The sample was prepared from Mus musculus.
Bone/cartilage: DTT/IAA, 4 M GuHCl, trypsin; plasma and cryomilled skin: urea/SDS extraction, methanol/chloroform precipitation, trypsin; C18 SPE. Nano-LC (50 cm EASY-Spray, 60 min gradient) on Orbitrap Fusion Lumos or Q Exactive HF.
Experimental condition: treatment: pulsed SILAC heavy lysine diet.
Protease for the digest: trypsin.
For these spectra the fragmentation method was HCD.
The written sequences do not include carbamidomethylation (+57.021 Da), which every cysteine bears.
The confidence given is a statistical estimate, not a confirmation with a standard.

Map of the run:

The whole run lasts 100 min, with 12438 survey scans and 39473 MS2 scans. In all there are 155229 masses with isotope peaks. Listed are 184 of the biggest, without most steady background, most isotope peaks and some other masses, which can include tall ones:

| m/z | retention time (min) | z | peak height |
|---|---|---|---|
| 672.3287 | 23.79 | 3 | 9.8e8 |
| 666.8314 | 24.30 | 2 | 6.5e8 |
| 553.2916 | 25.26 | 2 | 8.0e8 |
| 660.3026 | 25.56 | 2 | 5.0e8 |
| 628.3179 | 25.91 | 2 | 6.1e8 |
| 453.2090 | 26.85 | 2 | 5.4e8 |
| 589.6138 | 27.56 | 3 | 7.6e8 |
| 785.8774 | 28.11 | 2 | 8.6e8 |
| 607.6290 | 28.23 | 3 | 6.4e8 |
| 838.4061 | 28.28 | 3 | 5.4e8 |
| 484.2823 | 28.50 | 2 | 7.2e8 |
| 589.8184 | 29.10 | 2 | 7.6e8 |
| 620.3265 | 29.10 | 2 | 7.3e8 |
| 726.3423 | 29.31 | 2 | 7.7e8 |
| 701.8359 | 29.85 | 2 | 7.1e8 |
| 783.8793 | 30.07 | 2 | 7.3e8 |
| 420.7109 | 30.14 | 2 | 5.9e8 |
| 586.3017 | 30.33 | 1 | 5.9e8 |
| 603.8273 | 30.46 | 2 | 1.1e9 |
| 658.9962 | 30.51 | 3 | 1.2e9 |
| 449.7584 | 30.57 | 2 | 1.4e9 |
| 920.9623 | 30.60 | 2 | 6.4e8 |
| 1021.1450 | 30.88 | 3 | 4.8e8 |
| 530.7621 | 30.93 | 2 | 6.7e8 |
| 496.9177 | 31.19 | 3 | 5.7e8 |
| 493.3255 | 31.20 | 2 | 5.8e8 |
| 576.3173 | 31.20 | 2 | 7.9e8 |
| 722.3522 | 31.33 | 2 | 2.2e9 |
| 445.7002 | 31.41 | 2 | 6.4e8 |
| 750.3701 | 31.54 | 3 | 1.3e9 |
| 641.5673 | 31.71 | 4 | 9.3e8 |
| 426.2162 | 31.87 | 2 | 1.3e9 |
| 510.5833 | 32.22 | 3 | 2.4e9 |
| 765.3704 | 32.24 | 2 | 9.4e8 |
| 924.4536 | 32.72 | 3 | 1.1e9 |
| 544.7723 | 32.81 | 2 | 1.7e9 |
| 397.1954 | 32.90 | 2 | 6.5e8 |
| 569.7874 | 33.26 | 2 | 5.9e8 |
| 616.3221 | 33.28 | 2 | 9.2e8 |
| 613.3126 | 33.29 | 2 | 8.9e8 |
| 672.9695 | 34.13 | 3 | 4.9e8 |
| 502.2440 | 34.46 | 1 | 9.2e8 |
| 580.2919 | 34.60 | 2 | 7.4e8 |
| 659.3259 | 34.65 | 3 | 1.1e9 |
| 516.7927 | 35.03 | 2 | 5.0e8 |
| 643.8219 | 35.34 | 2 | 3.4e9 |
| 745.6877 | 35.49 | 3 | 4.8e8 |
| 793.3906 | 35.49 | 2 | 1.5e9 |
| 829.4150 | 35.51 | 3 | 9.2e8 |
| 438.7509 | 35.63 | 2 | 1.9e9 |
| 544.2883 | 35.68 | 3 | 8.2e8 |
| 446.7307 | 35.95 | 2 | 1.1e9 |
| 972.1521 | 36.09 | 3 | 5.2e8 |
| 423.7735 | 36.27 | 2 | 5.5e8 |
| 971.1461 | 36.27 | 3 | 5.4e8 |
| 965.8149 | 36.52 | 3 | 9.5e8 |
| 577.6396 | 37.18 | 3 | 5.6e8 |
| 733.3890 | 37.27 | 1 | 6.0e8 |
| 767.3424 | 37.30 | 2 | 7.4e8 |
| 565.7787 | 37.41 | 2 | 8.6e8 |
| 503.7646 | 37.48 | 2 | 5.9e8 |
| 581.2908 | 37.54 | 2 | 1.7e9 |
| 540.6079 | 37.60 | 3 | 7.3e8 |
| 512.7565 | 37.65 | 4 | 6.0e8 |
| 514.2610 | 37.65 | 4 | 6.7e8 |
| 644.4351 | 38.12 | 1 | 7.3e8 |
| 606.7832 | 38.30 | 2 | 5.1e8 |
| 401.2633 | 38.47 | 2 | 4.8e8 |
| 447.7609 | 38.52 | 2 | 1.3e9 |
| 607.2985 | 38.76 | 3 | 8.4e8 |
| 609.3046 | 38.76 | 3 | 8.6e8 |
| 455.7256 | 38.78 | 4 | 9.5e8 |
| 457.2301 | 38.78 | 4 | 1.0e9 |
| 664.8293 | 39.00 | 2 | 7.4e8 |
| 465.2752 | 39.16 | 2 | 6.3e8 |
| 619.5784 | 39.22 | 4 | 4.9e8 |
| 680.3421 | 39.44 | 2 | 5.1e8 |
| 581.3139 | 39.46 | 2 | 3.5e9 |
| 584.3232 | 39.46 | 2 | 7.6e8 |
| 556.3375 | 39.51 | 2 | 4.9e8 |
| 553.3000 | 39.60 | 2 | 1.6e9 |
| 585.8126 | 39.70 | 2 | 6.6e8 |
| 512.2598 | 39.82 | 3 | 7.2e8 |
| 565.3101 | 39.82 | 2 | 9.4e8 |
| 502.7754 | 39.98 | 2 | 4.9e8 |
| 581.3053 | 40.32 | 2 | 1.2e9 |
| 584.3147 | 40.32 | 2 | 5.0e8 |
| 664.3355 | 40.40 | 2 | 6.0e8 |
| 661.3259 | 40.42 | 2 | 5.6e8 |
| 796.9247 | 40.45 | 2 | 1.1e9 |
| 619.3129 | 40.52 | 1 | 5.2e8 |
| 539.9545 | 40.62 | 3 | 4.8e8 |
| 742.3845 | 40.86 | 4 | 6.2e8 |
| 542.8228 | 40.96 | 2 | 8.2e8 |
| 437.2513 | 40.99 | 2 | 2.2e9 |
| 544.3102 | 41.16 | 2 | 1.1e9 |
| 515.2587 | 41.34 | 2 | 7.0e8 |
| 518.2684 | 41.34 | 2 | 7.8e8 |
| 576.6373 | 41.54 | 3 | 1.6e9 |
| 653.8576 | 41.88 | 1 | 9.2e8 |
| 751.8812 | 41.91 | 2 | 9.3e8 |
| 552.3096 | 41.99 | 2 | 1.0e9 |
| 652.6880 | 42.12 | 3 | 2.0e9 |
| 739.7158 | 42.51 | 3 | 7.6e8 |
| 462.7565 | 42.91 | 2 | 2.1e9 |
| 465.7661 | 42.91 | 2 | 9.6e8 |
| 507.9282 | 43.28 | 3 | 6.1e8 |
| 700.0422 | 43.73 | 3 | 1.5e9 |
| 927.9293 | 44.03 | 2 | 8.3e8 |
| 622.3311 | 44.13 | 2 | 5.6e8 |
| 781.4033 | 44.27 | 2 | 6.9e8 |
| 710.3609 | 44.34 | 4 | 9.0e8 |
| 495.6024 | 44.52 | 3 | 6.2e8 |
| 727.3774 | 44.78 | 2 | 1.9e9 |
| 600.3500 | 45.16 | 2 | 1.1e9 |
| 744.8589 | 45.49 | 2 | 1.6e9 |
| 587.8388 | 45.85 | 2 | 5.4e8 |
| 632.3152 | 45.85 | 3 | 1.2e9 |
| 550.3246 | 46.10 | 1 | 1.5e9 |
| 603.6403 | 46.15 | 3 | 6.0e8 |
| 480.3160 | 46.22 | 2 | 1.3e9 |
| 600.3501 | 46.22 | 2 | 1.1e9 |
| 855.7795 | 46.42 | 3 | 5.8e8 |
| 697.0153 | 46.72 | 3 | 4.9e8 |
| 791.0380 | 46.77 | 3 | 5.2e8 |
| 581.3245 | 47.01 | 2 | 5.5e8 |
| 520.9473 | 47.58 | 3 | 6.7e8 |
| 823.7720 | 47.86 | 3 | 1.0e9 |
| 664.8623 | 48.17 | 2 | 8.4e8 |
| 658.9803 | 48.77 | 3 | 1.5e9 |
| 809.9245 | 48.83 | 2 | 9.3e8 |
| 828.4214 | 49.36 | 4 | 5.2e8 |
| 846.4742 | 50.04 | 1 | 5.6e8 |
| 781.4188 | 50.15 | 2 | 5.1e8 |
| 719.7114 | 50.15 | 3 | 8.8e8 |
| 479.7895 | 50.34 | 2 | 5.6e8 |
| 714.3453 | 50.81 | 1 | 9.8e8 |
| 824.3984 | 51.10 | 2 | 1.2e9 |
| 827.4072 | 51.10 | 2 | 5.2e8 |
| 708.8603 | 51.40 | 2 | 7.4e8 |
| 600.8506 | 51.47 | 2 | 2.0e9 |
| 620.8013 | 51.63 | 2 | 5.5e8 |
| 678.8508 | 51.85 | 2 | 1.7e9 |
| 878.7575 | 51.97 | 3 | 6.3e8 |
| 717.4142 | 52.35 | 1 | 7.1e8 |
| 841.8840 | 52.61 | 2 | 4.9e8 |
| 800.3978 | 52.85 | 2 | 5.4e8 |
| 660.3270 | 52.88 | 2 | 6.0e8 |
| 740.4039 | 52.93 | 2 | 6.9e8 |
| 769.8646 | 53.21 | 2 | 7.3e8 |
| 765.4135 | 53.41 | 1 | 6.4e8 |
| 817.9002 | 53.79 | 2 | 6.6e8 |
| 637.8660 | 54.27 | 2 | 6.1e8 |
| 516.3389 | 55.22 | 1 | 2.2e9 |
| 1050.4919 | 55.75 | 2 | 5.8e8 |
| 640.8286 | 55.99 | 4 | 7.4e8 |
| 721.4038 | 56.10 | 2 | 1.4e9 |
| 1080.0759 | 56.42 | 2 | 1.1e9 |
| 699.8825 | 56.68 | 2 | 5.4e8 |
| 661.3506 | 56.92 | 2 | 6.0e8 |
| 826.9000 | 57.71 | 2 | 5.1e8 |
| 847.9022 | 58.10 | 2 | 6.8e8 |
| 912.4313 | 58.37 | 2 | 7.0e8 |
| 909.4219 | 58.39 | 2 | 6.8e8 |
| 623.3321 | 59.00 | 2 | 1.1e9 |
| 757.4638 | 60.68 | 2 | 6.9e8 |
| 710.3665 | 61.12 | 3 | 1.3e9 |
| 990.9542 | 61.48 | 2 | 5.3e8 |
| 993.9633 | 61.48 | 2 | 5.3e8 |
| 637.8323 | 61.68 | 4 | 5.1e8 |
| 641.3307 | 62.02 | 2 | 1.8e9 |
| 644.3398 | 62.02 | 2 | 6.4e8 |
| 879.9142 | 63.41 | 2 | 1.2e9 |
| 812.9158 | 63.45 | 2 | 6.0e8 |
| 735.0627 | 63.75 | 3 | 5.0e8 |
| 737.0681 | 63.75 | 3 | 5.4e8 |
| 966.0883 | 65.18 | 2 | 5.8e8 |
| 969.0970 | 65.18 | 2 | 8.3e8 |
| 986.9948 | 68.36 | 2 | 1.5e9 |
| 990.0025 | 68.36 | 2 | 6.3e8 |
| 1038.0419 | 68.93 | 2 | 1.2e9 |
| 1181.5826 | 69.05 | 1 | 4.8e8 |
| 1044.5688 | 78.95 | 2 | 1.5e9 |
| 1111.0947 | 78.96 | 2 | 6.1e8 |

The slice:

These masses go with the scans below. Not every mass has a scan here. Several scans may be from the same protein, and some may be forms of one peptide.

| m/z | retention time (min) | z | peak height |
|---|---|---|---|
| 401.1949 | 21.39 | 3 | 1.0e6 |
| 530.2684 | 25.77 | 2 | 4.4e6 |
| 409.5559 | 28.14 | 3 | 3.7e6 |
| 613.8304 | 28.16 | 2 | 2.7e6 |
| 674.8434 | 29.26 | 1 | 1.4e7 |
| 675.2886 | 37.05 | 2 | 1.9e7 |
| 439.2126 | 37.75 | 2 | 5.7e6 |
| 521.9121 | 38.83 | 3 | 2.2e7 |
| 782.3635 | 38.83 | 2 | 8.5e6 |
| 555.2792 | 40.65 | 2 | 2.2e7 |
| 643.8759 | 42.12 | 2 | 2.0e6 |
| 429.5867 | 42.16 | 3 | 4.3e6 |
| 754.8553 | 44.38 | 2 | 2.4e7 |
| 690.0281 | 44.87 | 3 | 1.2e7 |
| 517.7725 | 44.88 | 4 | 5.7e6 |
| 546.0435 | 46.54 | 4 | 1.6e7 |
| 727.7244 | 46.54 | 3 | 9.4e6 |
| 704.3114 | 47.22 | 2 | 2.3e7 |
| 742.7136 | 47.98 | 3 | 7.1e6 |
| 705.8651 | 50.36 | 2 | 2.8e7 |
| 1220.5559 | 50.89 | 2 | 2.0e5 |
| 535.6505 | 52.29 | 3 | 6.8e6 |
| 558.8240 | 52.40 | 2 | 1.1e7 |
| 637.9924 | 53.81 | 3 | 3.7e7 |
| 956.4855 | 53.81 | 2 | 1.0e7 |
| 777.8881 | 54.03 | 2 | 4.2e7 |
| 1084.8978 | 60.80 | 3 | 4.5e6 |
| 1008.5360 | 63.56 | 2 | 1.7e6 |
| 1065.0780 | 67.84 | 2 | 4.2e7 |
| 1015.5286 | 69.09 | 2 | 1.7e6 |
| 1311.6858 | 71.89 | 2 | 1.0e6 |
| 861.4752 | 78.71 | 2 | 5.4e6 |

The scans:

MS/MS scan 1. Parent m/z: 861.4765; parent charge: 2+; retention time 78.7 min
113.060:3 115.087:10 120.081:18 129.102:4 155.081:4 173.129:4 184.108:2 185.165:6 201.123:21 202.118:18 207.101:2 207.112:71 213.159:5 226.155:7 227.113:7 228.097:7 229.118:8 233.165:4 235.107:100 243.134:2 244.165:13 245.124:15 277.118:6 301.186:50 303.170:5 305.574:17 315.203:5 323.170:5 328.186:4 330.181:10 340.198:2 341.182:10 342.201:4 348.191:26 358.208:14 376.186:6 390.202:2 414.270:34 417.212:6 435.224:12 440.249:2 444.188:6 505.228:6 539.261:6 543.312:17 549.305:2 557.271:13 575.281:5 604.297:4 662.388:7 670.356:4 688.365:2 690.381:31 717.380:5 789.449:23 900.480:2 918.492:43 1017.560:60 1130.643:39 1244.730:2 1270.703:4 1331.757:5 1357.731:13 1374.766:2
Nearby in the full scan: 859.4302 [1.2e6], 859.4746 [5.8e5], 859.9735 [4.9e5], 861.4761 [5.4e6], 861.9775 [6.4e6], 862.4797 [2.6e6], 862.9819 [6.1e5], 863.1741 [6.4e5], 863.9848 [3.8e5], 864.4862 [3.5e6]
Fragment matches:
244.165 y2
301.186 y3
414.270 y4
543.312 y5
690.381 y6
789.449 y7
918.492 y8
1017.560 y9
1130.643 y10
1374.766 y12
235.107 b2
348.191 b3
435.224 b4
129.102 y1-H2O
226.155 y2-H2O
900.480 y8-H2O
1270.703 y11-NH3
1357.731 y12-NH3
330.181 b3-H2O
417.212 b4-H2O
575.281 b5-NH3
688.365 b6-NH3
207.112 a2
155.081 int GP
173.129 int IS-CO
185.165 int IV-CO
201.123 int IS
213.159 int IV
227.113 int SR(+0.98)-H2O
229.118 int VE
243.134 int EI
245.124 int SR(+0.98)
277.118 int FE
328.186 int VEV
340.198 int ISR(+0.98)-H2O
342.201 int IVE
358.208 int ISR(+0.98)
376.186 int EVF
390.202 int FEI
505.228 int EVFE
120.081 imm F
First choice: SFISR(+0.98)IVEVFEIGPK
Posterior probability: 0.90
Runners-up: none found
Protein: Collagen alpha-1(XII) chain (Col12a1, Q60847)

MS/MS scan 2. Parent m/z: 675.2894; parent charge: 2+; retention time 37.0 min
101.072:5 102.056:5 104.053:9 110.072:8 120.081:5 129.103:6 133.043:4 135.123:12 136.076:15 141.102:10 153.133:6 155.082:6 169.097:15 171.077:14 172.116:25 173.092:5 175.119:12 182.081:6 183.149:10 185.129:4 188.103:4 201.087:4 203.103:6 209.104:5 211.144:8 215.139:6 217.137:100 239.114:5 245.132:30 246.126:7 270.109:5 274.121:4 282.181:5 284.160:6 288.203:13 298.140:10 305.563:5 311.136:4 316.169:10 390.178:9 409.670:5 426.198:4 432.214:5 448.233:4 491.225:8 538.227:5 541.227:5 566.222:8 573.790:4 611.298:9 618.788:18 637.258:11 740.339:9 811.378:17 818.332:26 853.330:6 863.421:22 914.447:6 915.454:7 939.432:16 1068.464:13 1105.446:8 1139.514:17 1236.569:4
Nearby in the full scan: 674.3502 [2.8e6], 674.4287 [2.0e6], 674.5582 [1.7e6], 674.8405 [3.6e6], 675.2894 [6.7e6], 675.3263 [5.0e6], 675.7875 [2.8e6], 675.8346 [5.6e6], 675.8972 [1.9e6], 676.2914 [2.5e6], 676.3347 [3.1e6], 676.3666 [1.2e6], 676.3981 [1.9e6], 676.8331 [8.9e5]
Fragment matches:
182.081 y1
390.178 y3
491.225 y4
818.332 y7
409.670 y7++
1105.446 y10
245.132 b2
316.169 b3
217.137 a2
566.222 int PDDTH
637.258 int PDDTHA
104.053 imm M
110.072 imm H
136.076 imm Y
First choice: MIATDPDDTHAY
Posterior probability: 0.99
Runners-up: none found
Protein: Collagen alpha-1(XII) chain (Col12a1, Q60847)

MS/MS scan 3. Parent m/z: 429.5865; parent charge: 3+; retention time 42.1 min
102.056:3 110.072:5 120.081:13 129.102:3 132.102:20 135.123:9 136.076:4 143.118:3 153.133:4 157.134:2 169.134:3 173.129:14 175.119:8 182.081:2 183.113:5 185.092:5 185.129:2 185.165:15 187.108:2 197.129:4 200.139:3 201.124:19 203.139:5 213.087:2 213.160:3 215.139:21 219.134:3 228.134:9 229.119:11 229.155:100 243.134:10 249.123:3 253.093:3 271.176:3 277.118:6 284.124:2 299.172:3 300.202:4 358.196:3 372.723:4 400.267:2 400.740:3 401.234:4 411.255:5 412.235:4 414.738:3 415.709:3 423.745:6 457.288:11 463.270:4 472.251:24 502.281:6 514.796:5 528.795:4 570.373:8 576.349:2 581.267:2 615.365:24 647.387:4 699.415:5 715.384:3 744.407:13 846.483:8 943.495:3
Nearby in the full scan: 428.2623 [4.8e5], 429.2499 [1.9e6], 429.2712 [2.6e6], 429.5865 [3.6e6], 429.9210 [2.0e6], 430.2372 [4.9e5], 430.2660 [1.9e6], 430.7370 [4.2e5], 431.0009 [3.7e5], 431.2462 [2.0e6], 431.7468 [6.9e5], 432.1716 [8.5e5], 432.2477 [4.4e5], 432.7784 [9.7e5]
Fragment matches:
175.119 y1
400.267 y3
457.288 y4
570.373 y5
699.415 y6
846.483 y7
423.745 y7++
213.160 b2
414.738 y7-H2O++
528.795 y9-H2O++
185.165 a2
102.056 imm E
120.081 imm F
First choice: IVEVFEIGPKR
Posterior probability: 0.99
Runners-up: none found
Protein: Collagen alpha-1(XII) chain (Col12a1, Q60847)

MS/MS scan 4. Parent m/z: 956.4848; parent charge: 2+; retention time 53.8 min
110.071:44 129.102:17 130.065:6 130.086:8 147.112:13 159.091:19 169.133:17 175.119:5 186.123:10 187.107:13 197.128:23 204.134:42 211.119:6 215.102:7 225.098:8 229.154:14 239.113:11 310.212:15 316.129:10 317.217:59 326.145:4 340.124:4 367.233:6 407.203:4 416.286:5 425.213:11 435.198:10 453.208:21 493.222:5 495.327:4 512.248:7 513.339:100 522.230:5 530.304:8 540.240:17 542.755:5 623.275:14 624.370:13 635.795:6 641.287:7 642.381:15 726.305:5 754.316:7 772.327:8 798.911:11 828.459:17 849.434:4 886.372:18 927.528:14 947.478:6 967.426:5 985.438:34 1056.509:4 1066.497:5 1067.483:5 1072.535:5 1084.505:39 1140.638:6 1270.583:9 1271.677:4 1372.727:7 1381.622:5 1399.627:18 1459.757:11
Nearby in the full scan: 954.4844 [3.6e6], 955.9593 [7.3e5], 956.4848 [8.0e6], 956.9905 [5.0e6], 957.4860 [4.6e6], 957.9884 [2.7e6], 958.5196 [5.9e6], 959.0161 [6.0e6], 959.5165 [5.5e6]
Fragment matches:
147.112 y1
204.134 y2
317.217 y3
416.286 y4
513.339 y5
642.381 y6
828.459 y7
927.528 y8
1140.638 y10
1271.677 y11
1372.727 y12
1459.757 y13
798.911 y14++
849.434 y15++
215.102 b2
453.208 b4
540.240 b5
641.287 b6
772.327 b7
886.372 b8
985.438 b9
493.222 b9++
1084.505 b10
542.755 b10++
1270.583 b11
635.795 b11++
1399.627 b12
129.102 y1-H2O
130.086 y1-NH3
186.123 y2-H2O
624.370 y6-H2O
435.198 b4-H2O
522.230 b5-H2O
623.275 b6-H2O
754.316 b7-H2O
967.426 b9-H2O
1066.497 b10-H2O
1067.483 b10-NH3
1381.622 b12-H2O
187.107 a2
425.213 a4
512.248 a5
1056.509 a10
947.478 prec-H2O++
169.133 int PV-CO
197.128 int PV
211.119 int TH-CO
225.098 int HS
239.113 int TH
310.212 int PVL
316.129 int WE
326.145 int THS
367.233 int PVLG
110.071 imm H
159.091 imm W
First choice: DVTHSTMNVVWEPVLGK
Posterior probability: 0.99
Runners-up: none found
Protein: Collagen alpha-1(XII) chain (Col12a1, Q60847)

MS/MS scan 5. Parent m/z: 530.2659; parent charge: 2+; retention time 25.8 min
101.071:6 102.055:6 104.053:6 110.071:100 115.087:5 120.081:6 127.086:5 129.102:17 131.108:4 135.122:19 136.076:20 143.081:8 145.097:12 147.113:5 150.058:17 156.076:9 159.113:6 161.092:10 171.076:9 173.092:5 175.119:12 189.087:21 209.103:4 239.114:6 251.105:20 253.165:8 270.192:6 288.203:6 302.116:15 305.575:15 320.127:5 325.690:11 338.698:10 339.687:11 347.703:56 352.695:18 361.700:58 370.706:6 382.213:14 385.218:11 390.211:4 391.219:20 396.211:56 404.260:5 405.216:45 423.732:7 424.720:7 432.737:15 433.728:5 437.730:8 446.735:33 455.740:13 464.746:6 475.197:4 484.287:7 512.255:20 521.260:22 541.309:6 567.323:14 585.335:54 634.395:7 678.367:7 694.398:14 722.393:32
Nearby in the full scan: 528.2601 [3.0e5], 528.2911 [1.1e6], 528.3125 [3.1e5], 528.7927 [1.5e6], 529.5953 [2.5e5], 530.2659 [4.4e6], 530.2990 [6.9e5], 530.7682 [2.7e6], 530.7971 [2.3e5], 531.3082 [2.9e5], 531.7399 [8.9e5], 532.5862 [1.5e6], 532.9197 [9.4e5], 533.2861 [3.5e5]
Fragment matches:
150.058 y1
251.105 y2
475.197 y4
270.192 b2
385.218 b3
484.287 b4
585.335 b5
722.393 b6
361.700 b6++
405.216 b7++
455.740 b8++
320.127 y3-H2O
253.165 b2-NH3
567.323 b5-H2O
352.695 b6-H2O++
396.211 b7-H2O++
446.735 b8-H2O++
694.398 a6
521.260 prec-H2O++
161.092 int ST-CO
171.076 int ST-H2O
189.087 int ST
239.114 int TH
104.053 imm M
110.071 imm H
First choice: LRDVTHSTM
Posterior probability: 0.99
Runners-up: none found
Protein: Collagen alpha-1(XII) chain (Col12a1, Q60847)

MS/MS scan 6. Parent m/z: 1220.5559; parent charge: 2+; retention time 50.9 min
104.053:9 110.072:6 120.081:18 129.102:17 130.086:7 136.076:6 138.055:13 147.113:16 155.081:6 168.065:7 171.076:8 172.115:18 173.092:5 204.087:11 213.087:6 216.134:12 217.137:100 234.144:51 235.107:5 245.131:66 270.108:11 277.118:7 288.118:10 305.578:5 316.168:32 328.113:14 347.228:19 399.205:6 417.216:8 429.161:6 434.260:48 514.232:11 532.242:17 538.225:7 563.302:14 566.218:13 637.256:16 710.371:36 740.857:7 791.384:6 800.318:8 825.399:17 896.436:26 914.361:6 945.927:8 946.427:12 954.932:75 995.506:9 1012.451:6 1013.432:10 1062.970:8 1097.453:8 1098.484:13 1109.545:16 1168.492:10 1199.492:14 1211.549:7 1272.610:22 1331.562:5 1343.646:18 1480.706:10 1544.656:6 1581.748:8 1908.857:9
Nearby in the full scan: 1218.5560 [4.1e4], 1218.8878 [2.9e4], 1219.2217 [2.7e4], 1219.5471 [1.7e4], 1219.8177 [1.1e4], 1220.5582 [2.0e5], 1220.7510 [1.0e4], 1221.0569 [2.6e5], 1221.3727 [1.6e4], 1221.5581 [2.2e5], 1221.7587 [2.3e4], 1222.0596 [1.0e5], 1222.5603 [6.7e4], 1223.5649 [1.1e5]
Relative to scan 2, the neutral mass is about 1090.53 Da heavier. The peaks in common include scan 2's b2 and b3. Shifted by that mass, divided by the ion's charge: scan 2's y1 to 1272.610 (y11 here), y3 to 1480.706 (y13 here), y4 to 1581.748 (y14 here), y7 to 1908.857 (y17 here), y7++ to 954.932 (y17++ here).
Fragment matches:
147.113 y1
234.144 y2
347.228 y3
434.260 y4
563.302 y5
710.371 y6
825.399 y7
896.436 y8
995.506 y9
1109.545 y10
1272.610 y11
1343.646 y12
1480.706 y13
740.857 y13++
1581.748 y14
791.384 y14++
1908.857 y17
954.932 y17++
1012.451 y18++
1062.970 y19++
1098.484 y20++
245.131 b2
316.168 b3
417.216 b4
532.242 b5
1097.453 b10
1168.492 b11
1331.562 b12
1544.656 b14
129.102 y1-H2O
130.086 y1-NH3
216.134 y2-H2O
945.927 y17-H2O++
946.427 y17-NH3++
399.205 b4-H2O
514.232 b5-H2O
217.137 a2
1211.549 prec-H2O++
155.081 int AT-H2O
173.092 int AT
213.087 int DP
235.107 int AY
270.108 int ATD-H2O
277.118 int FE
288.118 int ATD
328.113 int DPD
429.161 int TDPD
566.218 int PDDTH
637.256 int PDDTHA
104.053 imm M
110.072 imm H
120.081 imm F
136.076 imm Y
First choice: MIATDPDDTHAYNVADFESLSK
Posterior probability: 0.99
Runners-up: none found
Protein: Collagen alpha-1(XII) chain (Col12a1, Q60847)

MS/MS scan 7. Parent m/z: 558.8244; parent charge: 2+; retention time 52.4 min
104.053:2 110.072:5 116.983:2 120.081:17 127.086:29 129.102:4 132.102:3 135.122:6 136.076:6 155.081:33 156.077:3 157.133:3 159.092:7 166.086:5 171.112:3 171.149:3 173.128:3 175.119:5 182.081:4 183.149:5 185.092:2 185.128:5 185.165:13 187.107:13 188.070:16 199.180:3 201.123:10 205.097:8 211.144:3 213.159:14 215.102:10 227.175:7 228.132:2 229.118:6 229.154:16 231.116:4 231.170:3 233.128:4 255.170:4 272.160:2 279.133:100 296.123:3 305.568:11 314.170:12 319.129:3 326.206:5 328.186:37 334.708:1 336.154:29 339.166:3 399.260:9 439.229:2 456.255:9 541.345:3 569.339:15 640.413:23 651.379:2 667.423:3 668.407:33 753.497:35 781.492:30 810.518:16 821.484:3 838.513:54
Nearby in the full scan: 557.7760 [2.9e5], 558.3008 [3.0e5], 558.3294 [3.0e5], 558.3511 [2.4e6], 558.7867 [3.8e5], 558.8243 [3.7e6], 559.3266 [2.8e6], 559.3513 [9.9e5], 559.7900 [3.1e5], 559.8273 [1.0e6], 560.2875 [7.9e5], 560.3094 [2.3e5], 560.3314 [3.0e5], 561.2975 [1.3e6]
Fragment matches:
182.081 y1
279.133 y2
336.154 y3
456.255 b4
569.339 b5
668.407 b6
334.708 b6++
781.492 b7
838.513 b8
439.229 b4-NH3
651.379 b6-NH3
821.484 b8-NH3
541.345 a5
640.413 a6
753.497 a7
810.518 a8
136.076 imm Y
First choice: RLGELVLGPY
Posterior probability: 0.99
Runners-up: none found
Protein: Collagen alpha-1(XII) chain (Col12a1, Q60847)

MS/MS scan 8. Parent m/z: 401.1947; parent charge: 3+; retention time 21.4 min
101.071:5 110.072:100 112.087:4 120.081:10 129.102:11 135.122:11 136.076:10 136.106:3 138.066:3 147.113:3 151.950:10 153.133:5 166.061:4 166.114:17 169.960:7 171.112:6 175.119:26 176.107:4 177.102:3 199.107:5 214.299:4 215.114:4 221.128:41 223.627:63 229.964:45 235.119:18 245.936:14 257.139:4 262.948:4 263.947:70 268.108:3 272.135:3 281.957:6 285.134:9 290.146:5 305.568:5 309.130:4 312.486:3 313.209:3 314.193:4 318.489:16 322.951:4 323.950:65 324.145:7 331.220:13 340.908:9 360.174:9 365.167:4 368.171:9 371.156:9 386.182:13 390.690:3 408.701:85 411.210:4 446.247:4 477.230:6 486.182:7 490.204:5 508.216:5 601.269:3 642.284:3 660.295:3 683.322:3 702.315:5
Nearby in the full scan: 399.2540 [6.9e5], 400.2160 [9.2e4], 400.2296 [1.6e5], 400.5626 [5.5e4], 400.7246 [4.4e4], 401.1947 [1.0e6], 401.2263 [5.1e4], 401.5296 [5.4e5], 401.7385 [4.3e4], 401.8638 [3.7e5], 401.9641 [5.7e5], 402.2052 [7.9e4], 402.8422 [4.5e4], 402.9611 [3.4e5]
Fragment matches:
175.119 y1
331.220 y2
166.114 y2++
446.247 y3
223.627 y3++
360.174 y6++
408.701 y7++
477.230 y8++
318.489 y8+++
386.182 b3
313.209 y2-H2O
314.193 y2-NH3
215.114 y3-NH3++
272.135 y4-H2O++
601.269 y5-NH3
702.315 y6-NH3
368.171 b3-H2O
221.128 a2
171.112 int PT-CO
199.107 int PT
235.119 int HP
257.139 int FH-CO
285.134 int FH
371.156 int PTGD
486.182 int PTGDD
642.284 int PTGDDR
110.072 imm H
112.087 imm R-NH3
120.081 imm F
First choice: TFHPTGDDRR
Posterior probability: 0.99
Runners-up: none found
Protein: Collagen alpha-1(XII) chain (Col12a1, Q60847)

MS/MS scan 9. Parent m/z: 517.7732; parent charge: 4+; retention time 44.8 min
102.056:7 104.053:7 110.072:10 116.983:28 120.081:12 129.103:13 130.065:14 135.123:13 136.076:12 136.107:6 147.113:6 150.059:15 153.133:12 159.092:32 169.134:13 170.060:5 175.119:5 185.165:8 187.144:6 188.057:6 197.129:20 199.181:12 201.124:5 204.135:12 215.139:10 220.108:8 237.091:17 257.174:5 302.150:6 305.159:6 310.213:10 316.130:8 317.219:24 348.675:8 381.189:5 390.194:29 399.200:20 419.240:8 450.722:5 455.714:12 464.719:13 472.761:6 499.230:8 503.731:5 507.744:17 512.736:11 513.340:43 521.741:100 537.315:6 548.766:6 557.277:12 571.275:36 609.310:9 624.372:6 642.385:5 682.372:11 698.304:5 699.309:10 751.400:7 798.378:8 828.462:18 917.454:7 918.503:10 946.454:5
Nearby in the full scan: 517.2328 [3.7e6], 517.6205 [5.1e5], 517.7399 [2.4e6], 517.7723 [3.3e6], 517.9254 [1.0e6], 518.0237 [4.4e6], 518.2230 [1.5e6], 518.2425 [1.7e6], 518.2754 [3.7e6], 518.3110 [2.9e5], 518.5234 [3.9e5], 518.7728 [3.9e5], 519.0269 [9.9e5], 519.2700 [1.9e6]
Relative to scan 4, the neutral mass is about 156.11 Da heavier. The peaks in common include scan 4's y1, y2, y3, y5, y6 and y7. Shifted by that mass, divided by the ion's charge: scan 4's b4 to 609.310 (b5 here), b9++ to 571.275 (b10++ here).
Fragment matches:
147.113 y1
204.135 y2
317.219 y3
513.340 y5
257.174 y5++
642.385 y6
828.462 y7
609.310 b5
305.159 b5++
348.675 b6++
399.200 b7++
464.719 b8++
521.741 b9++
571.275 b10++
381.189 b10+++
129.103 y1-H2O
624.372 y6-H2O
390.194 b7-H2O++
455.714 b8-H2O++
512.736 b9-H2O++
169.134 int PV-CO
197.129 int PV
201.124 int VT
310.213 int PVL
316.130 int WE
102.056 imm E
104.053 imm M
110.072 imm H
159.092 imm W
First choice: RDVTHSTMNVVWEPVLGK
Posterior probability: 0.99
Runners-up: none found
Protein: Collagen alpha-1(XII) chain (Col12a1, Q60847)

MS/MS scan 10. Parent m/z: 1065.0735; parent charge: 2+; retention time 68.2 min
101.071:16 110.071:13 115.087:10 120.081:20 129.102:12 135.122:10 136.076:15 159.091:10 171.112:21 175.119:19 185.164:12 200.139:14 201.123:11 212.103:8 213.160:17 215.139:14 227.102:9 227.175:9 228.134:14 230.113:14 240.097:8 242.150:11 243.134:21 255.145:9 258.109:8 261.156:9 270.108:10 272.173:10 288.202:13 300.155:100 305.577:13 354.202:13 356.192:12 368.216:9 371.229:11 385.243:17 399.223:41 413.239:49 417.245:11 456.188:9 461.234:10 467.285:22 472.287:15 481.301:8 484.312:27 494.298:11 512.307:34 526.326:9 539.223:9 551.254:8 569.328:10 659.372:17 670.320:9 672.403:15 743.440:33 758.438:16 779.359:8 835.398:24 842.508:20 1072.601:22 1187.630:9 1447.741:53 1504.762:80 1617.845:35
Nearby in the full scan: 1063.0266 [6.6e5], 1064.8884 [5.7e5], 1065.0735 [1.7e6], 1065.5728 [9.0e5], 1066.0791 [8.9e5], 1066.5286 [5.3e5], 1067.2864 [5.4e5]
Fragment matches:
175.119 y1
288.202 y2
417.245 y3
659.372 y5
758.438 y6
1072.601 y9
1187.630 y10
1447.741 y12
1504.762 y13
1617.845 y14
171.112 b2
300.155 b3
413.239 b4
512.307 b5
494.298 b5-H2O
385.243 a4
484.312 a5
185.164 int LV-CO
201.123 int TV
213.160 int LV
215.139 int EL-CO
243.134 int EL
399.223 int GELV
136.076 imm Y
First choice: LGELVLGPYDNTVVLEELR
Posterior probability: 0.99
Runners-up: none found
Protein: Collagen alpha-1(XII) chain (Col12a1, Q60847)

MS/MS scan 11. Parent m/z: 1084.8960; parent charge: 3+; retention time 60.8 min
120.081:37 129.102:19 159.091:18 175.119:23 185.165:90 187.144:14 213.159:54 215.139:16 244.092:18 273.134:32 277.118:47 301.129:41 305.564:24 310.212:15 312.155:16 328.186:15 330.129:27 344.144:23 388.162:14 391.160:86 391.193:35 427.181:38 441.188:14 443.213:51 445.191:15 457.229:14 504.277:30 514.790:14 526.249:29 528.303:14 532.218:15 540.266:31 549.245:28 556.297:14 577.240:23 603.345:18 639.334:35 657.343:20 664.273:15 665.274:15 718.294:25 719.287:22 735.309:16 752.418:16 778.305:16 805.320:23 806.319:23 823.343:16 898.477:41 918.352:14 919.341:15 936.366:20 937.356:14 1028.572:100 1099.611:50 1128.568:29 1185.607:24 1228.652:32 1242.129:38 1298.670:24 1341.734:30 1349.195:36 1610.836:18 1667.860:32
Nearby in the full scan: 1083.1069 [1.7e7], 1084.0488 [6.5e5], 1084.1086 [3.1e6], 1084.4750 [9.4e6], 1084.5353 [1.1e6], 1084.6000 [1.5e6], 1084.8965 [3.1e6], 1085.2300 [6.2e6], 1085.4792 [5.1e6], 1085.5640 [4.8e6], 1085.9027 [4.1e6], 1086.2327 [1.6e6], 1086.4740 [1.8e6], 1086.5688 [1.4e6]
Fragment matches:
175.119 y1
391.193 y3
504.277 y4
603.345 y5
1028.572 y9
514.790 y9++
1099.611 y10
1228.652 y11
1341.734 y12
1610.836 y15
1667.860 y16
898.477 y17++
1128.568 y21++
1242.129 y23++
1298.670 y24++
1349.195 y25++
213.159 b2
328.186 b3
443.213 b4
556.297 b5
657.343 b6
639.334 b6-H2O
752.418 b7-H2O
185.165 a2
528.303 a5
187.144 int LT-CO
215.139 int LT
330.129 int VDD
344.144 int DDL
388.162 int NLC
445.191 int DDLT
First choice: IVDDLTINLCNSVKGPGDLEAPTNLVISER
Posterior probability: 0.99
Runners-up: none found
Protein: Collagen alpha-1(XII) chain (Col12a1, Q60847)

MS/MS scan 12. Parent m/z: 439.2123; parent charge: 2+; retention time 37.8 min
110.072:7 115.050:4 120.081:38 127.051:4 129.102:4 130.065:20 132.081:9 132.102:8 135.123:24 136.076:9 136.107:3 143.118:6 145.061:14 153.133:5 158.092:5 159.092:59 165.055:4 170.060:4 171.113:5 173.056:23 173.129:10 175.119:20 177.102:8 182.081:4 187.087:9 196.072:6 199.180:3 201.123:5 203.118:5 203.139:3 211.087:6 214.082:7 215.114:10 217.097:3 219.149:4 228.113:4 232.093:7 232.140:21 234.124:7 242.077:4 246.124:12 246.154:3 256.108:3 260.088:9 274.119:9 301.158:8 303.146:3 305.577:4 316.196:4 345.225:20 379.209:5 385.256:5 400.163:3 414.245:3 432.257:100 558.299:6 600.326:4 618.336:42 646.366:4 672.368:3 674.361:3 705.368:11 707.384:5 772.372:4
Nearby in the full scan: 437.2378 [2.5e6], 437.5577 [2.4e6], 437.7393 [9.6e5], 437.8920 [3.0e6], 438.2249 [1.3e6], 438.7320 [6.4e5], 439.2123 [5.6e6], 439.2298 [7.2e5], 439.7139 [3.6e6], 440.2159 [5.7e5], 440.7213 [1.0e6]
Fragment matches:
175.119 y1
232.140 y2
345.225 y3
432.257 y4
618.336 y5
705.368 y6
173.056 b2
260.088 b3
158.092 y1-NH3
215.114 y2-NH3
414.245 y4-H2O
600.326 y5-H2O
301.158 y5-NH3++
242.077 b3-H2O
145.061 a2
232.093 a3
143.118 int IG-CO
171.113 int IG
173.129 int SI-CO
201.123 int SI
246.124 int SW-CO
256.108 int SW-H2O
274.119 int SW
159.092 imm W
First choice: DGSWSIGR
Posterior probability: 0.99
Runners-up: none found
Protein: Collagen alpha-1(XII) chain (Col12a1, Q60847) (or a close relative)

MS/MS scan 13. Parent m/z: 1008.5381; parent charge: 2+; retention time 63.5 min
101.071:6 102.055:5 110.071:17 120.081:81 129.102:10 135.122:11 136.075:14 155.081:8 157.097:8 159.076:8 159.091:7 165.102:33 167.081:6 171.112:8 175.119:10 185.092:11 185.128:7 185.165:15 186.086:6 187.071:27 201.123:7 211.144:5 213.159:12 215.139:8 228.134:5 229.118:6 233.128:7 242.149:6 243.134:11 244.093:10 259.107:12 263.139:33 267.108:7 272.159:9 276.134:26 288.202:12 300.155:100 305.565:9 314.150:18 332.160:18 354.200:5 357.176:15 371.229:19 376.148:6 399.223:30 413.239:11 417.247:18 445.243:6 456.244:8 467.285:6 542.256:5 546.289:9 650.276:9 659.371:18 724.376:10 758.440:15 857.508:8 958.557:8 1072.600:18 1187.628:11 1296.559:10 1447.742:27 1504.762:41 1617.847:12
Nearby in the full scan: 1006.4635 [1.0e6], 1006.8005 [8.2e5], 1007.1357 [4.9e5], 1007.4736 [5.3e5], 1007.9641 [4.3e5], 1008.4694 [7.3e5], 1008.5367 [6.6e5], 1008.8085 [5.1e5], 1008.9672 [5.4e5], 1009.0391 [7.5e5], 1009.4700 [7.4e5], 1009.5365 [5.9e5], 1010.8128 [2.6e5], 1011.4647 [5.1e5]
Compared with scan 10, this peptide measures about 113.07 Da lighter. Shared peaks include that scan's y3, y5, y6, y9, y10, y12, y13 and y14.
Fragment matches:
175.119 y1
288.202 y2
417.247 y3
546.289 y4
659.371 y5
758.440 y6
857.508 y7
958.557 y8
1072.600 y9
1187.628 y10
1447.742 y12
724.376 y12++
1504.762 y13
1617.847 y14
187.071 b2
300.155 b3
399.223 b4
159.076 a2
272.159 a3
371.229 a4
155.081 int GP
171.112 int LG
185.165 int LV-CO
201.123 int TV
213.159 int LV
215.139 int EL-CO
243.134 int EL
376.148 int PYD
102.055 imm E
136.075 imm Y
First choice: GELVLGPYDNTVVLEELR
Posterior probability: 0.99
Runners-up: none found
Protein: Collagen alpha-1(XII) chain (Col12a1, Q60847)

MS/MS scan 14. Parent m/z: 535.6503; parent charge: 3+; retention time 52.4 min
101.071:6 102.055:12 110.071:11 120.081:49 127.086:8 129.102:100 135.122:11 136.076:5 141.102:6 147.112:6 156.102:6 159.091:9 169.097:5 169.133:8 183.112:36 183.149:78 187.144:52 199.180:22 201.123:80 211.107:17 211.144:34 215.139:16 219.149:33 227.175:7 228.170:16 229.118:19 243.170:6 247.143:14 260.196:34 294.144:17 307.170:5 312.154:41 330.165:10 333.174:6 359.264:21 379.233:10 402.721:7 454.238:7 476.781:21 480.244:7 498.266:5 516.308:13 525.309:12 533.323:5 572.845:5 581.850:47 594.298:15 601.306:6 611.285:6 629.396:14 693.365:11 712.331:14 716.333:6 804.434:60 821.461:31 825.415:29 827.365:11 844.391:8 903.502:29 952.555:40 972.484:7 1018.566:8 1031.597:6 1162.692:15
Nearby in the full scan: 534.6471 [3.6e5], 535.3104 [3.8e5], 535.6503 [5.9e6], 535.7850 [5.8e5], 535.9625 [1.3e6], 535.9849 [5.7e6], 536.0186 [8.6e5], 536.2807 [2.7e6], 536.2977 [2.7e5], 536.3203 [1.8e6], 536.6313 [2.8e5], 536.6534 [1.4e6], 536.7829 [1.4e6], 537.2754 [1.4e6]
Fragment matches:
260.196 y2
359.264 y3
952.555 y8
476.781 y8++
533.323 y9++
1162.692 y10
581.850 y10++
229.118 b2
330.165 b3
243.170 y2-NH3
572.845 y10-H2O++
211.107 b2-H2O
312.154 b3-H2O
102.055 a1
201.123 a2
594.298 int PRPQD
693.365 int PRPQDV
101.071 imm Q
First choice: EVTLPLPRPQDVKL
Posterior probability: 0.99
Runners-up: none found
Protein: Collagen alpha-1(XII) chain (Col12a1, Q60847)

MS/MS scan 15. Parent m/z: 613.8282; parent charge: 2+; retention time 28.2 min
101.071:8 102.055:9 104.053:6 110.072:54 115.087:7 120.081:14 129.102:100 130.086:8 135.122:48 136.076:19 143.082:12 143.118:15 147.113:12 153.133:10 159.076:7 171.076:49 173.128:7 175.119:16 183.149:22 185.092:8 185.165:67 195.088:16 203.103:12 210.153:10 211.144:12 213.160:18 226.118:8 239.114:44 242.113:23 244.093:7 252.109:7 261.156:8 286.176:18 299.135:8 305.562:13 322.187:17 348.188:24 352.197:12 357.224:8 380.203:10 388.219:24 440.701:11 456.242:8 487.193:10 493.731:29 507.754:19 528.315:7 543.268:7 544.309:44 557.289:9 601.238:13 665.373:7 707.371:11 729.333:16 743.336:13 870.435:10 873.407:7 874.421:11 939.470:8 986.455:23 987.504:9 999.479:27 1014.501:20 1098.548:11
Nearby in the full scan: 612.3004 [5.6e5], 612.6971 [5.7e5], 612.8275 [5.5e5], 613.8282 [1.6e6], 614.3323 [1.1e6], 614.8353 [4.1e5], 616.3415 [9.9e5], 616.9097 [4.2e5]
Fragment matches:
147.113 y1
261.156 y3
348.188 y4
544.309 y6
707.371 y7
870.435 y8
999.479 y9
1098.548 y10
129.102 y1-H2O
130.086 y1-NH3
211.144 b2-NH3
102.055 imm E
136.076 imm Y
First choice: KVEYYPVSGGK
Posterior probability: 0.99
Runners-up: none found
Protein: Collagen alpha-1(XII) chain (Col12a1, Q60847)

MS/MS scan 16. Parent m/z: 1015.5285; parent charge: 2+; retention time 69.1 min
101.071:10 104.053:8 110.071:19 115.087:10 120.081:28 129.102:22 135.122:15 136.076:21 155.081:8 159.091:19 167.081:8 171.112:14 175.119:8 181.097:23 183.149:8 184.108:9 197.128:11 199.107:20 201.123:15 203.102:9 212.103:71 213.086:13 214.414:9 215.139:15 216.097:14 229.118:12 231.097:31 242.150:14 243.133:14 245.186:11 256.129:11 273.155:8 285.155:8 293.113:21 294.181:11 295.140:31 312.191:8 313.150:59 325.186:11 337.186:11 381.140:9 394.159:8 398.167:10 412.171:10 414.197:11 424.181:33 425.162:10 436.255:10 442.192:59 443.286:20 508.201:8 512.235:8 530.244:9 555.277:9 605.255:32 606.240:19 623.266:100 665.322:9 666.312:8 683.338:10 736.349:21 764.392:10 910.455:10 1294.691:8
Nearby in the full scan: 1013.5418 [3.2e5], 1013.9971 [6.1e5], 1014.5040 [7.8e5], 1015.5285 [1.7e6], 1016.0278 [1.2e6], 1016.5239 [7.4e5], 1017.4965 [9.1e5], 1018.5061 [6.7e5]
Fragment matches:
412.171 y3
623.266 y5
736.349 y6
683.338 b7
910.455 b9
1294.691 b13
293.113 y2-H2O
394.159 y3-H2O
508.201 y4-H2O
605.255 y5-H2O
606.240 y5-NH3
337.186 b4-H2O
436.255 b5-H2O
665.322 b7-H2O
666.312 b7-NH3
764.392 b8-H2O
129.102 a2
256.129 int GPT
295.140 int PNT-H2O
313.150 int PNT
325.186 int LPN
442.192 int PNTE
101.071 imm Q
136.076 imm Y
First choice: VGPTVNDVQLTGLLPNTEY
Posterior probability: 0.90
Runners-up: none found
Protein: Collagen alpha-1(XII) chain (Col12a1, Q60847)

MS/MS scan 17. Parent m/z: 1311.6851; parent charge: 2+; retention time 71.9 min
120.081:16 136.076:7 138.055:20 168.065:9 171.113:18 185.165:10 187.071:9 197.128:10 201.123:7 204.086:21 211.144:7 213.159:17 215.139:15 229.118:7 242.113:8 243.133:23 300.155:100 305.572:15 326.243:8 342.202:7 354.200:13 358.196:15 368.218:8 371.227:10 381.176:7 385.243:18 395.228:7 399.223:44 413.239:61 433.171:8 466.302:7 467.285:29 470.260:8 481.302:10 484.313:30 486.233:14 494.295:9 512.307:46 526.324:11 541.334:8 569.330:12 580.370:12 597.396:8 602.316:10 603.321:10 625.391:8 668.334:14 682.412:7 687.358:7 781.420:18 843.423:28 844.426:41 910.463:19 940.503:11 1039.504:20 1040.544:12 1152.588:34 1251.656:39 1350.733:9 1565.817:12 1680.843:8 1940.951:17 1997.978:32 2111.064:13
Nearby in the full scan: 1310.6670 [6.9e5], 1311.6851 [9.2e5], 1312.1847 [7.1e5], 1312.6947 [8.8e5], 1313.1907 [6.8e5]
Relative to scan 10, the neutral mass is about 493.22 Da heavier. The peaks in common include scan 10's b2, b3, b4 and b5. Shifted by that mass: scan 10's y1 to 668.334 (y6 here), y2 to 781.420 (y7 here), y3 to 910.463 (y8 here), y5 to 1152.588 (y10 here), y6 to 1251.656 (y11 here).
Fragment matches:
668.334 y6
781.420 y7
910.463 y8
1039.504 y9
1152.588 y10
1251.656 y11
1350.733 y12
1565.817 y14
1680.843 y15
1940.951 y17
1997.978 y18
2111.064 y19
171.113 b2
300.155 b3
413.239 b4
512.307 b5
625.391 b6
682.412 b7
395.228 b4-H2O
494.295 b5-H2O
385.243 a4
484.313 a5
597.396 a6
185.165 int LV-CO
187.071 int GE
201.123 int TV
213.159 int LV
215.139 int EL-CO
243.133 int EL
326.243 int LVL
342.202 int ELV
399.223 int GELV
433.171 int GPYD
136.076 imm Y
First choice: LGELVLGPYDNTVVLEELRAGTTY
Posterior probability: 0.99
Runners-up: none found
Protein: Collagen alpha-1(XII) chain (Col12a1, Q60847)

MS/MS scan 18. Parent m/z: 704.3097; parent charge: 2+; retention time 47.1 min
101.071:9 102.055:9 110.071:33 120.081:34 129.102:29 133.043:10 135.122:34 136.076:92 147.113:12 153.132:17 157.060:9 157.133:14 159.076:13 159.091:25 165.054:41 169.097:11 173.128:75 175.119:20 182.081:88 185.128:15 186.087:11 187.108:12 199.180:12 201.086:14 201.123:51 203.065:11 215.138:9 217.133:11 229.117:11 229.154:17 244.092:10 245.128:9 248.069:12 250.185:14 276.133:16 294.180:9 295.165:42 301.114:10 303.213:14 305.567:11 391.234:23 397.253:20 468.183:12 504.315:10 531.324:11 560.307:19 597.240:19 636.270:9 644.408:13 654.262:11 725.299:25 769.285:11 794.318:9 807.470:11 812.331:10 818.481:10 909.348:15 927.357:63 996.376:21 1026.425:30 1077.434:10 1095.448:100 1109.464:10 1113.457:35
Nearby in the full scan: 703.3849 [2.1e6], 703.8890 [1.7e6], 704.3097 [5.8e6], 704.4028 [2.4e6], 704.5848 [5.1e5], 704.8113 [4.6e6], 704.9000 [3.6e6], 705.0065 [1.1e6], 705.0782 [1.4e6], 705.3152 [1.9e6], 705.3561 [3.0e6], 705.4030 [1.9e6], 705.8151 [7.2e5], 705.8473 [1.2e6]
Fragment matches:
182.081 y1
295.165 y2
159.076 b2
597.240 b5
654.262 b6
725.299 b7
812.331 b8
927.357 b9
1026.425 b10
1113.457 b11
794.318 b8-H2O
909.348 b9-H2O
1095.448 b11-H2O
169.097 int VS-H2O
173.128 int SL-CO
187.108 int VS
201.123 int SL
203.065 int SD
110.071 imm H
136.076 imm Y
159.091 imm W
First choice: GTWDHGASDVSLY
Posterior probability: 0.99
Runners-up: none found
Protein: Collagen alpha-1(XII) chain (Col12a1, Q60847)

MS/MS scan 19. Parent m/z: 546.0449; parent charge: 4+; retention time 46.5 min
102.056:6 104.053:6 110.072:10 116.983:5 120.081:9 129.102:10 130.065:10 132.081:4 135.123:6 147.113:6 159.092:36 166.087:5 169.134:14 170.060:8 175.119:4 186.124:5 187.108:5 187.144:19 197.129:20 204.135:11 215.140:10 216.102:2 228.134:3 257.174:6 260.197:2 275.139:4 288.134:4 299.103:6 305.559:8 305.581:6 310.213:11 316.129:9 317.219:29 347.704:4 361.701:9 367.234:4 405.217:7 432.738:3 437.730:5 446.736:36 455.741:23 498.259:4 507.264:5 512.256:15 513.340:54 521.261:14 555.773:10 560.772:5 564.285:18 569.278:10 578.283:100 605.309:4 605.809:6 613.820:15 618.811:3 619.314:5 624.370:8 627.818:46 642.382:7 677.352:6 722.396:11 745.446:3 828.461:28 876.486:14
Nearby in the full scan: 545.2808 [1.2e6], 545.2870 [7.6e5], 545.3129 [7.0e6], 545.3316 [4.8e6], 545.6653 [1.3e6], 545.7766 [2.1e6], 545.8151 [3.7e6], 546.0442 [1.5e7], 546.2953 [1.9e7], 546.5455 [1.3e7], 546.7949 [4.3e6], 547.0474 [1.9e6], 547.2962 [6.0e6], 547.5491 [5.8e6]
Compared with scan 9, this peptide measures about 113.09 Da heavier. The peaks in common include scan 9's y1, y2, y3, y5, y5++, y6 and y7. Shifted by that mass, divided by the ion's charge: scan 9's b5 to 722.396 (b6 here), b5++ to 361.701 (b6++ here), b6++ to 405.217 (b7++ here), b7++ to 455.741 (b8++ here), b8++ to 521.261 (b9++ here).
Fragment matches:
147.113 y1
204.135 y2
317.219 y3
513.340 y5
257.174 y5++
642.382 y6
828.461 y7
722.396 b6
361.701 b6++
405.217 b7++
455.741 b8++
521.261 b9++
578.283 b10++
627.818 b11++
677.352 b12++
129.102 y1-H2O
186.124 y2-H2O
187.108 y2-NH3
624.370 y6-H2O
446.736 b8-H2O++
512.256 b9-H2O++
569.278 b10-H2O++
618.811 b11-H2O++
169.134 int PV-CO
197.129 int PV
288.134 int WE-CO
310.213 int PVL
316.129 int WE
367.234 int PVLG
102.056 imm E
104.053 imm M
110.072 imm H
159.092 imm W
First choice: LRDVTHSTMNVVWEPVLGK
Posterior probability: 0.99
Runners-up: none found
Protein: Collagen alpha-1(XII) chain (Col12a1, Q60847)

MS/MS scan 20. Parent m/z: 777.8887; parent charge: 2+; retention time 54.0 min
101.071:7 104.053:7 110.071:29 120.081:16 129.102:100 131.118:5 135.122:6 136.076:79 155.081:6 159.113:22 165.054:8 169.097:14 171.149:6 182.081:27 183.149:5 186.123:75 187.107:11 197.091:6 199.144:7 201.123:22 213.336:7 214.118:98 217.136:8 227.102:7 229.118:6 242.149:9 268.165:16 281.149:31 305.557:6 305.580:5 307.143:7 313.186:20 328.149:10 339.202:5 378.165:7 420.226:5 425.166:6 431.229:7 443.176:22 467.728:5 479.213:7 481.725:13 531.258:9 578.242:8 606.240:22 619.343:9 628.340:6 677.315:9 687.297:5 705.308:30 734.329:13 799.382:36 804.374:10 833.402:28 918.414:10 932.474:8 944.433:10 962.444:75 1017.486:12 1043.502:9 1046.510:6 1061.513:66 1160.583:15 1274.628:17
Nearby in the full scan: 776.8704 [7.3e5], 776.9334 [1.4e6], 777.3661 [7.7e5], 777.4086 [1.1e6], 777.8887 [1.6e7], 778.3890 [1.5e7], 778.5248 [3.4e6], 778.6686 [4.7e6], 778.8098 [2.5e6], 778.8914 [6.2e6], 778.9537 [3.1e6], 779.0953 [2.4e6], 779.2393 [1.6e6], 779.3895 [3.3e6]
Fragment matches:
182.081 y1
281.149 y2
229.118 b2
799.382 b7
962.444 b8
481.725 b8++
1061.513 b9
531.258 b9++
1160.583 b10
1274.628 b11
378.165 y3-NH3
339.202 b3-H2O
944.433 b8-H2O
1043.502 b9-H2O
201.123 a2
313.186 int VVN
328.149 int PET
443.176 int PETD
479.213 int TDYV
606.240 int PETDY
705.308 int PETDYV
136.076 imm Y
First choice: DLKPETDYVVNVY
Posterior probability: 0.99
Runners-up: none found
Protein: Collagen alpha-1(XII) chain (Col12a1, Q60847)

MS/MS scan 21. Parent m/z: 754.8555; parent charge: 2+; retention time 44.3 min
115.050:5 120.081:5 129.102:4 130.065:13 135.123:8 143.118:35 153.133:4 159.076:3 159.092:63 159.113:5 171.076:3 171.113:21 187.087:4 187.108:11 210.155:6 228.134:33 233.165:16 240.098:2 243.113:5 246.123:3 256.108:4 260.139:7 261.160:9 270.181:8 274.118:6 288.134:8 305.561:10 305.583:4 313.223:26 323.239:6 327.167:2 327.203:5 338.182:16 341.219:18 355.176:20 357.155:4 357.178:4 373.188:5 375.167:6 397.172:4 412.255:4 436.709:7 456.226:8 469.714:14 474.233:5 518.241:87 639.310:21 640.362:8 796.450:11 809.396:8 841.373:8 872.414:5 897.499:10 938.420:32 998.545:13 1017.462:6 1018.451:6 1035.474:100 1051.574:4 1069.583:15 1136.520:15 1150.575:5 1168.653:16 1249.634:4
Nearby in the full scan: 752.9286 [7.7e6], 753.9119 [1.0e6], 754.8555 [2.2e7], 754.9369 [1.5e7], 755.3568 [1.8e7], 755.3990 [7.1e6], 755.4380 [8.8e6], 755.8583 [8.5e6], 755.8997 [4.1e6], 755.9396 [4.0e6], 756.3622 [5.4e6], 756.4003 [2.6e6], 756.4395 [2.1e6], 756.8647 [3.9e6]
Fragment matches:
338.182 y2
639.310 y5
841.373 y7
938.420 y8
469.714 y8++
1035.474 y9
518.241 y9++
1136.520 y10
187.108 b2
373.188 b3
474.233 b4
1017.462 y9-H2O
1018.451 y9-NH3
355.176 b3-H2O
456.226 b4-H2O
159.113 a2
246.123 int SW-CO
256.108 int SW-H2O
260.139 int WT-CO
274.118 int SW
288.134 int WT
357.155 int SWT-H2O
375.167 int SWT
397.172 int PPSD
159.092 imm W
First choice: VSWTPPSDSVDRY
Posterior probability: 0.99
Runners-up: none found
Protein: Collagen alpha-1(XII) chain (Col12a1, Q60847)

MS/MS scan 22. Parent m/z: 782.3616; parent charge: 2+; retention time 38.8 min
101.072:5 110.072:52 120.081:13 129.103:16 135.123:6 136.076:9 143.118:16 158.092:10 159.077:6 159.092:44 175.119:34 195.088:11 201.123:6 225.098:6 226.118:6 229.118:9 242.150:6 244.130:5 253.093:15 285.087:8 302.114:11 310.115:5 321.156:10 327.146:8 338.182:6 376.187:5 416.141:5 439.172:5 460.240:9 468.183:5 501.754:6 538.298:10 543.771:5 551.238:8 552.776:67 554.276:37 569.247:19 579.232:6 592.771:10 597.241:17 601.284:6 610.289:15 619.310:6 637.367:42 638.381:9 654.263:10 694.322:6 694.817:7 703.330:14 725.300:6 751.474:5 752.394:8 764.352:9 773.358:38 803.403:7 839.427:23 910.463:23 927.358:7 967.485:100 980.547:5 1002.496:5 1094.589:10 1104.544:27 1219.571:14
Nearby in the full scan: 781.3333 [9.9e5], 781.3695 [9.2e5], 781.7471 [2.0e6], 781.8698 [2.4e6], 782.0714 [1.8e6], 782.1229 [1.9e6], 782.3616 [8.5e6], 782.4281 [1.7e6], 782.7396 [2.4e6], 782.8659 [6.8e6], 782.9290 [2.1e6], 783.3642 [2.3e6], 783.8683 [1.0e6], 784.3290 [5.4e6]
Against scan 18, the neutral mass is about 156.10 Da heavier. Recurring here: scan 18's b2, b5, b6, b7 and b9. Shifted by that mass: scan 18's y1 to 338.182 (y2 here).
Fragment matches:
175.119 y1
338.182 y2
538.298 y4
637.367 y5
752.394 y6
839.427 y7
910.463 y8
967.485 y9
1104.544 y10
552.776 y10++
1219.571 y11
610.289 y11++
703.330 y12++
159.077 b2
597.241 b5
654.263 b6
725.300 b7
927.358 b9
158.092 y1-NH3
321.156 y2-NH3
543.771 y10-H2O++
601.284 y11-H2O++
694.322 y12-H2O++
694.817 y12-NH3++
327.146 b3-H2O
579.232 b5-H2O
569.247 a5
773.358 prec-H2O++
195.088 int HG
201.123 int SL
225.098 int DH-CO
253.093 int DH
302.114 int WD
310.115 int DHG
439.172 int WDH
110.072 imm H
136.076 imm Y
159.092 imm W
First choice: GTWDHGASDVSLYR
Posterior probability: 0.99
Runners-up: none found
Protein: Collagen alpha-1(XII) chain (Col12a1, Q60847)

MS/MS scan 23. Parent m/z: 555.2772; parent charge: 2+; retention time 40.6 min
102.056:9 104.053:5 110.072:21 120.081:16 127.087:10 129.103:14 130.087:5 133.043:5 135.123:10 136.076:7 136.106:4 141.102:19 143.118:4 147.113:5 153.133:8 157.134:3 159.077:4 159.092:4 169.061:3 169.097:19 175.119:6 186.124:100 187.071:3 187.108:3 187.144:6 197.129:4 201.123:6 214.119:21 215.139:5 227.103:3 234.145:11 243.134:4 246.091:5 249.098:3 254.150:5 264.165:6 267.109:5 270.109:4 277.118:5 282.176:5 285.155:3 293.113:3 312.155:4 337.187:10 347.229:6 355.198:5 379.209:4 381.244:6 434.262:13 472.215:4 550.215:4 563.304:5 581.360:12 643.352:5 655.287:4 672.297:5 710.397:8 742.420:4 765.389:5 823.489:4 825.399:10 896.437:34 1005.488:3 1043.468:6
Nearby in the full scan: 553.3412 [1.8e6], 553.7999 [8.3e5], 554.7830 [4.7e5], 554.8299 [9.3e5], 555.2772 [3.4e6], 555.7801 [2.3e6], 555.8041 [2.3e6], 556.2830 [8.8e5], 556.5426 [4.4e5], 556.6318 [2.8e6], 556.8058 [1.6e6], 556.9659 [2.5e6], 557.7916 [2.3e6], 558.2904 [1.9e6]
Relative to scan 6, the neutral mass is about 1330.56 Da lighter. Recurring here: scan 6's y1, y2, y3, y4, y5, y7 and y8.
Fragment matches:
147.113 y1
234.145 y2
347.229 y3
434.262 y4
563.304 y5
825.399 y7
896.437 y8
214.119 b2
285.155 b3
129.103 y1-H2O
130.087 y1-NH3
186.124 a2
159.077 int AD-CO
187.071 int AD
201.123 int SL
277.118 int FE
102.056 imm E
120.081 imm F
First choice: NVADFESLSK
Posterior probability: 0.99
Runners-up: none found
Protein: Collagen alpha-1(XII) chain (Col12a1, Q60847)

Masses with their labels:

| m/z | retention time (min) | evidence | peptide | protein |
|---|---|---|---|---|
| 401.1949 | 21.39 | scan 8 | TFHPTGDDRR | Col12a1 |
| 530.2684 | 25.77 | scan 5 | LRDVTHSTM | Col12a1 |
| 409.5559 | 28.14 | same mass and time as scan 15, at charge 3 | KVEYYPVSGGK | Col12a1 |
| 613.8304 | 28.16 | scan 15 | KVEYYPVSGGK | Col12a1 |
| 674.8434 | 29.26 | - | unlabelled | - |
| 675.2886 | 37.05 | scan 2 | MIATDPDDTHAY | Col12a1 |
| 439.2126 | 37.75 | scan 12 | DGSWSIGR | Col12a1 (or a close relative) |
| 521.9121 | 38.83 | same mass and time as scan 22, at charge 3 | GTWDHGASDVSLYR | Col12a1 |
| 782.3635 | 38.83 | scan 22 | GTWDHGASDVSLYR | Col12a1 |
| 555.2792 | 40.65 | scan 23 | NVADFESLSK | Col12a1 |
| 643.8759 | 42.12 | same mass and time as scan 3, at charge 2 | IVEVFEIGPKR | Col12a1 |
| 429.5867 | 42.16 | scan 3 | IVEVFEIGPKR | Col12a1 |
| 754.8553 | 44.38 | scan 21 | VSWTPPSDSVDRY | Col12a1 |
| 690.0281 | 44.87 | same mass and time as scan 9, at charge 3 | RDVTHSTMNVVWEPVLGK | Col12a1 |
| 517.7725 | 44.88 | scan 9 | RDVTHSTMNVVWEPVLGK | Col12a1 |
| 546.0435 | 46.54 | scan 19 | LRDVTHSTMNVVWEPVLGK | Col12a1 |
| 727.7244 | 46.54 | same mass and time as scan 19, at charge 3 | LRDVTHSTMNVVWEPVLGK | Col12a1 |
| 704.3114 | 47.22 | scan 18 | GTWDHGASDVSLY | Col12a1 |
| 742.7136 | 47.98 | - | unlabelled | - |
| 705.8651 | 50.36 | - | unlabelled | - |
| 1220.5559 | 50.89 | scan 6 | MIATDPDDTHAYNVADFESLSK | Col12a1 |
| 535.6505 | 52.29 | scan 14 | EVTLPLPRPQDVKL | Col12a1 |
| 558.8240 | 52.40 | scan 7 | RLGELVLGPY | Col12a1 |
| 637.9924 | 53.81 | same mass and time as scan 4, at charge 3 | DVTHSTMNVVWEPVLGK | Col12a1 |
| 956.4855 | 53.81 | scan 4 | DVTHSTMNVVWEPVLGK | Col12a1 |
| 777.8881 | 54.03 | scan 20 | DLKPETDYVVNVY | Col12a1 |
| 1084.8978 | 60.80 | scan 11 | IVDDLTINLCNSVKGPGDLEAPTNLVISER | Col12a1 |
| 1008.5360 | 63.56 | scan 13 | GELVLGPYDNTVVLEELR | Col12a1 |
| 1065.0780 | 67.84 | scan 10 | LGELVLGPYDNTVVLEELR | Col12a1 |
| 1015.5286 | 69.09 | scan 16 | VGPTVNDVQLTGLLPNTEY | Col12a1 |
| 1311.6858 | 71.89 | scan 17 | LGELVLGPYDNTVVLEELRAGTTY | Col12a1 |
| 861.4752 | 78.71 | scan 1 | SFISR(+0.98)IVEVFEIGPK | Col12a1 |

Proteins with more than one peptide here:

- Scans 1, 2, 3, 4, 5, 6, 7, 8, 9, 10, 11, 12, 13, 14, 15, 16, 17, 18, 19, 20, 21, 22 and 23: 23 peptides of Collagen alpha-1(XII) chain (Col12a1, Q60847). These scans cover residues 1120-1153, 1205-1212, 1220-1235, 1345-1396, 1403-1426, 1443-1455, 1523-1541, 1561-1592 and 1673-1686 of its 3120 residues. 1 of the peptides could also come from a close relative.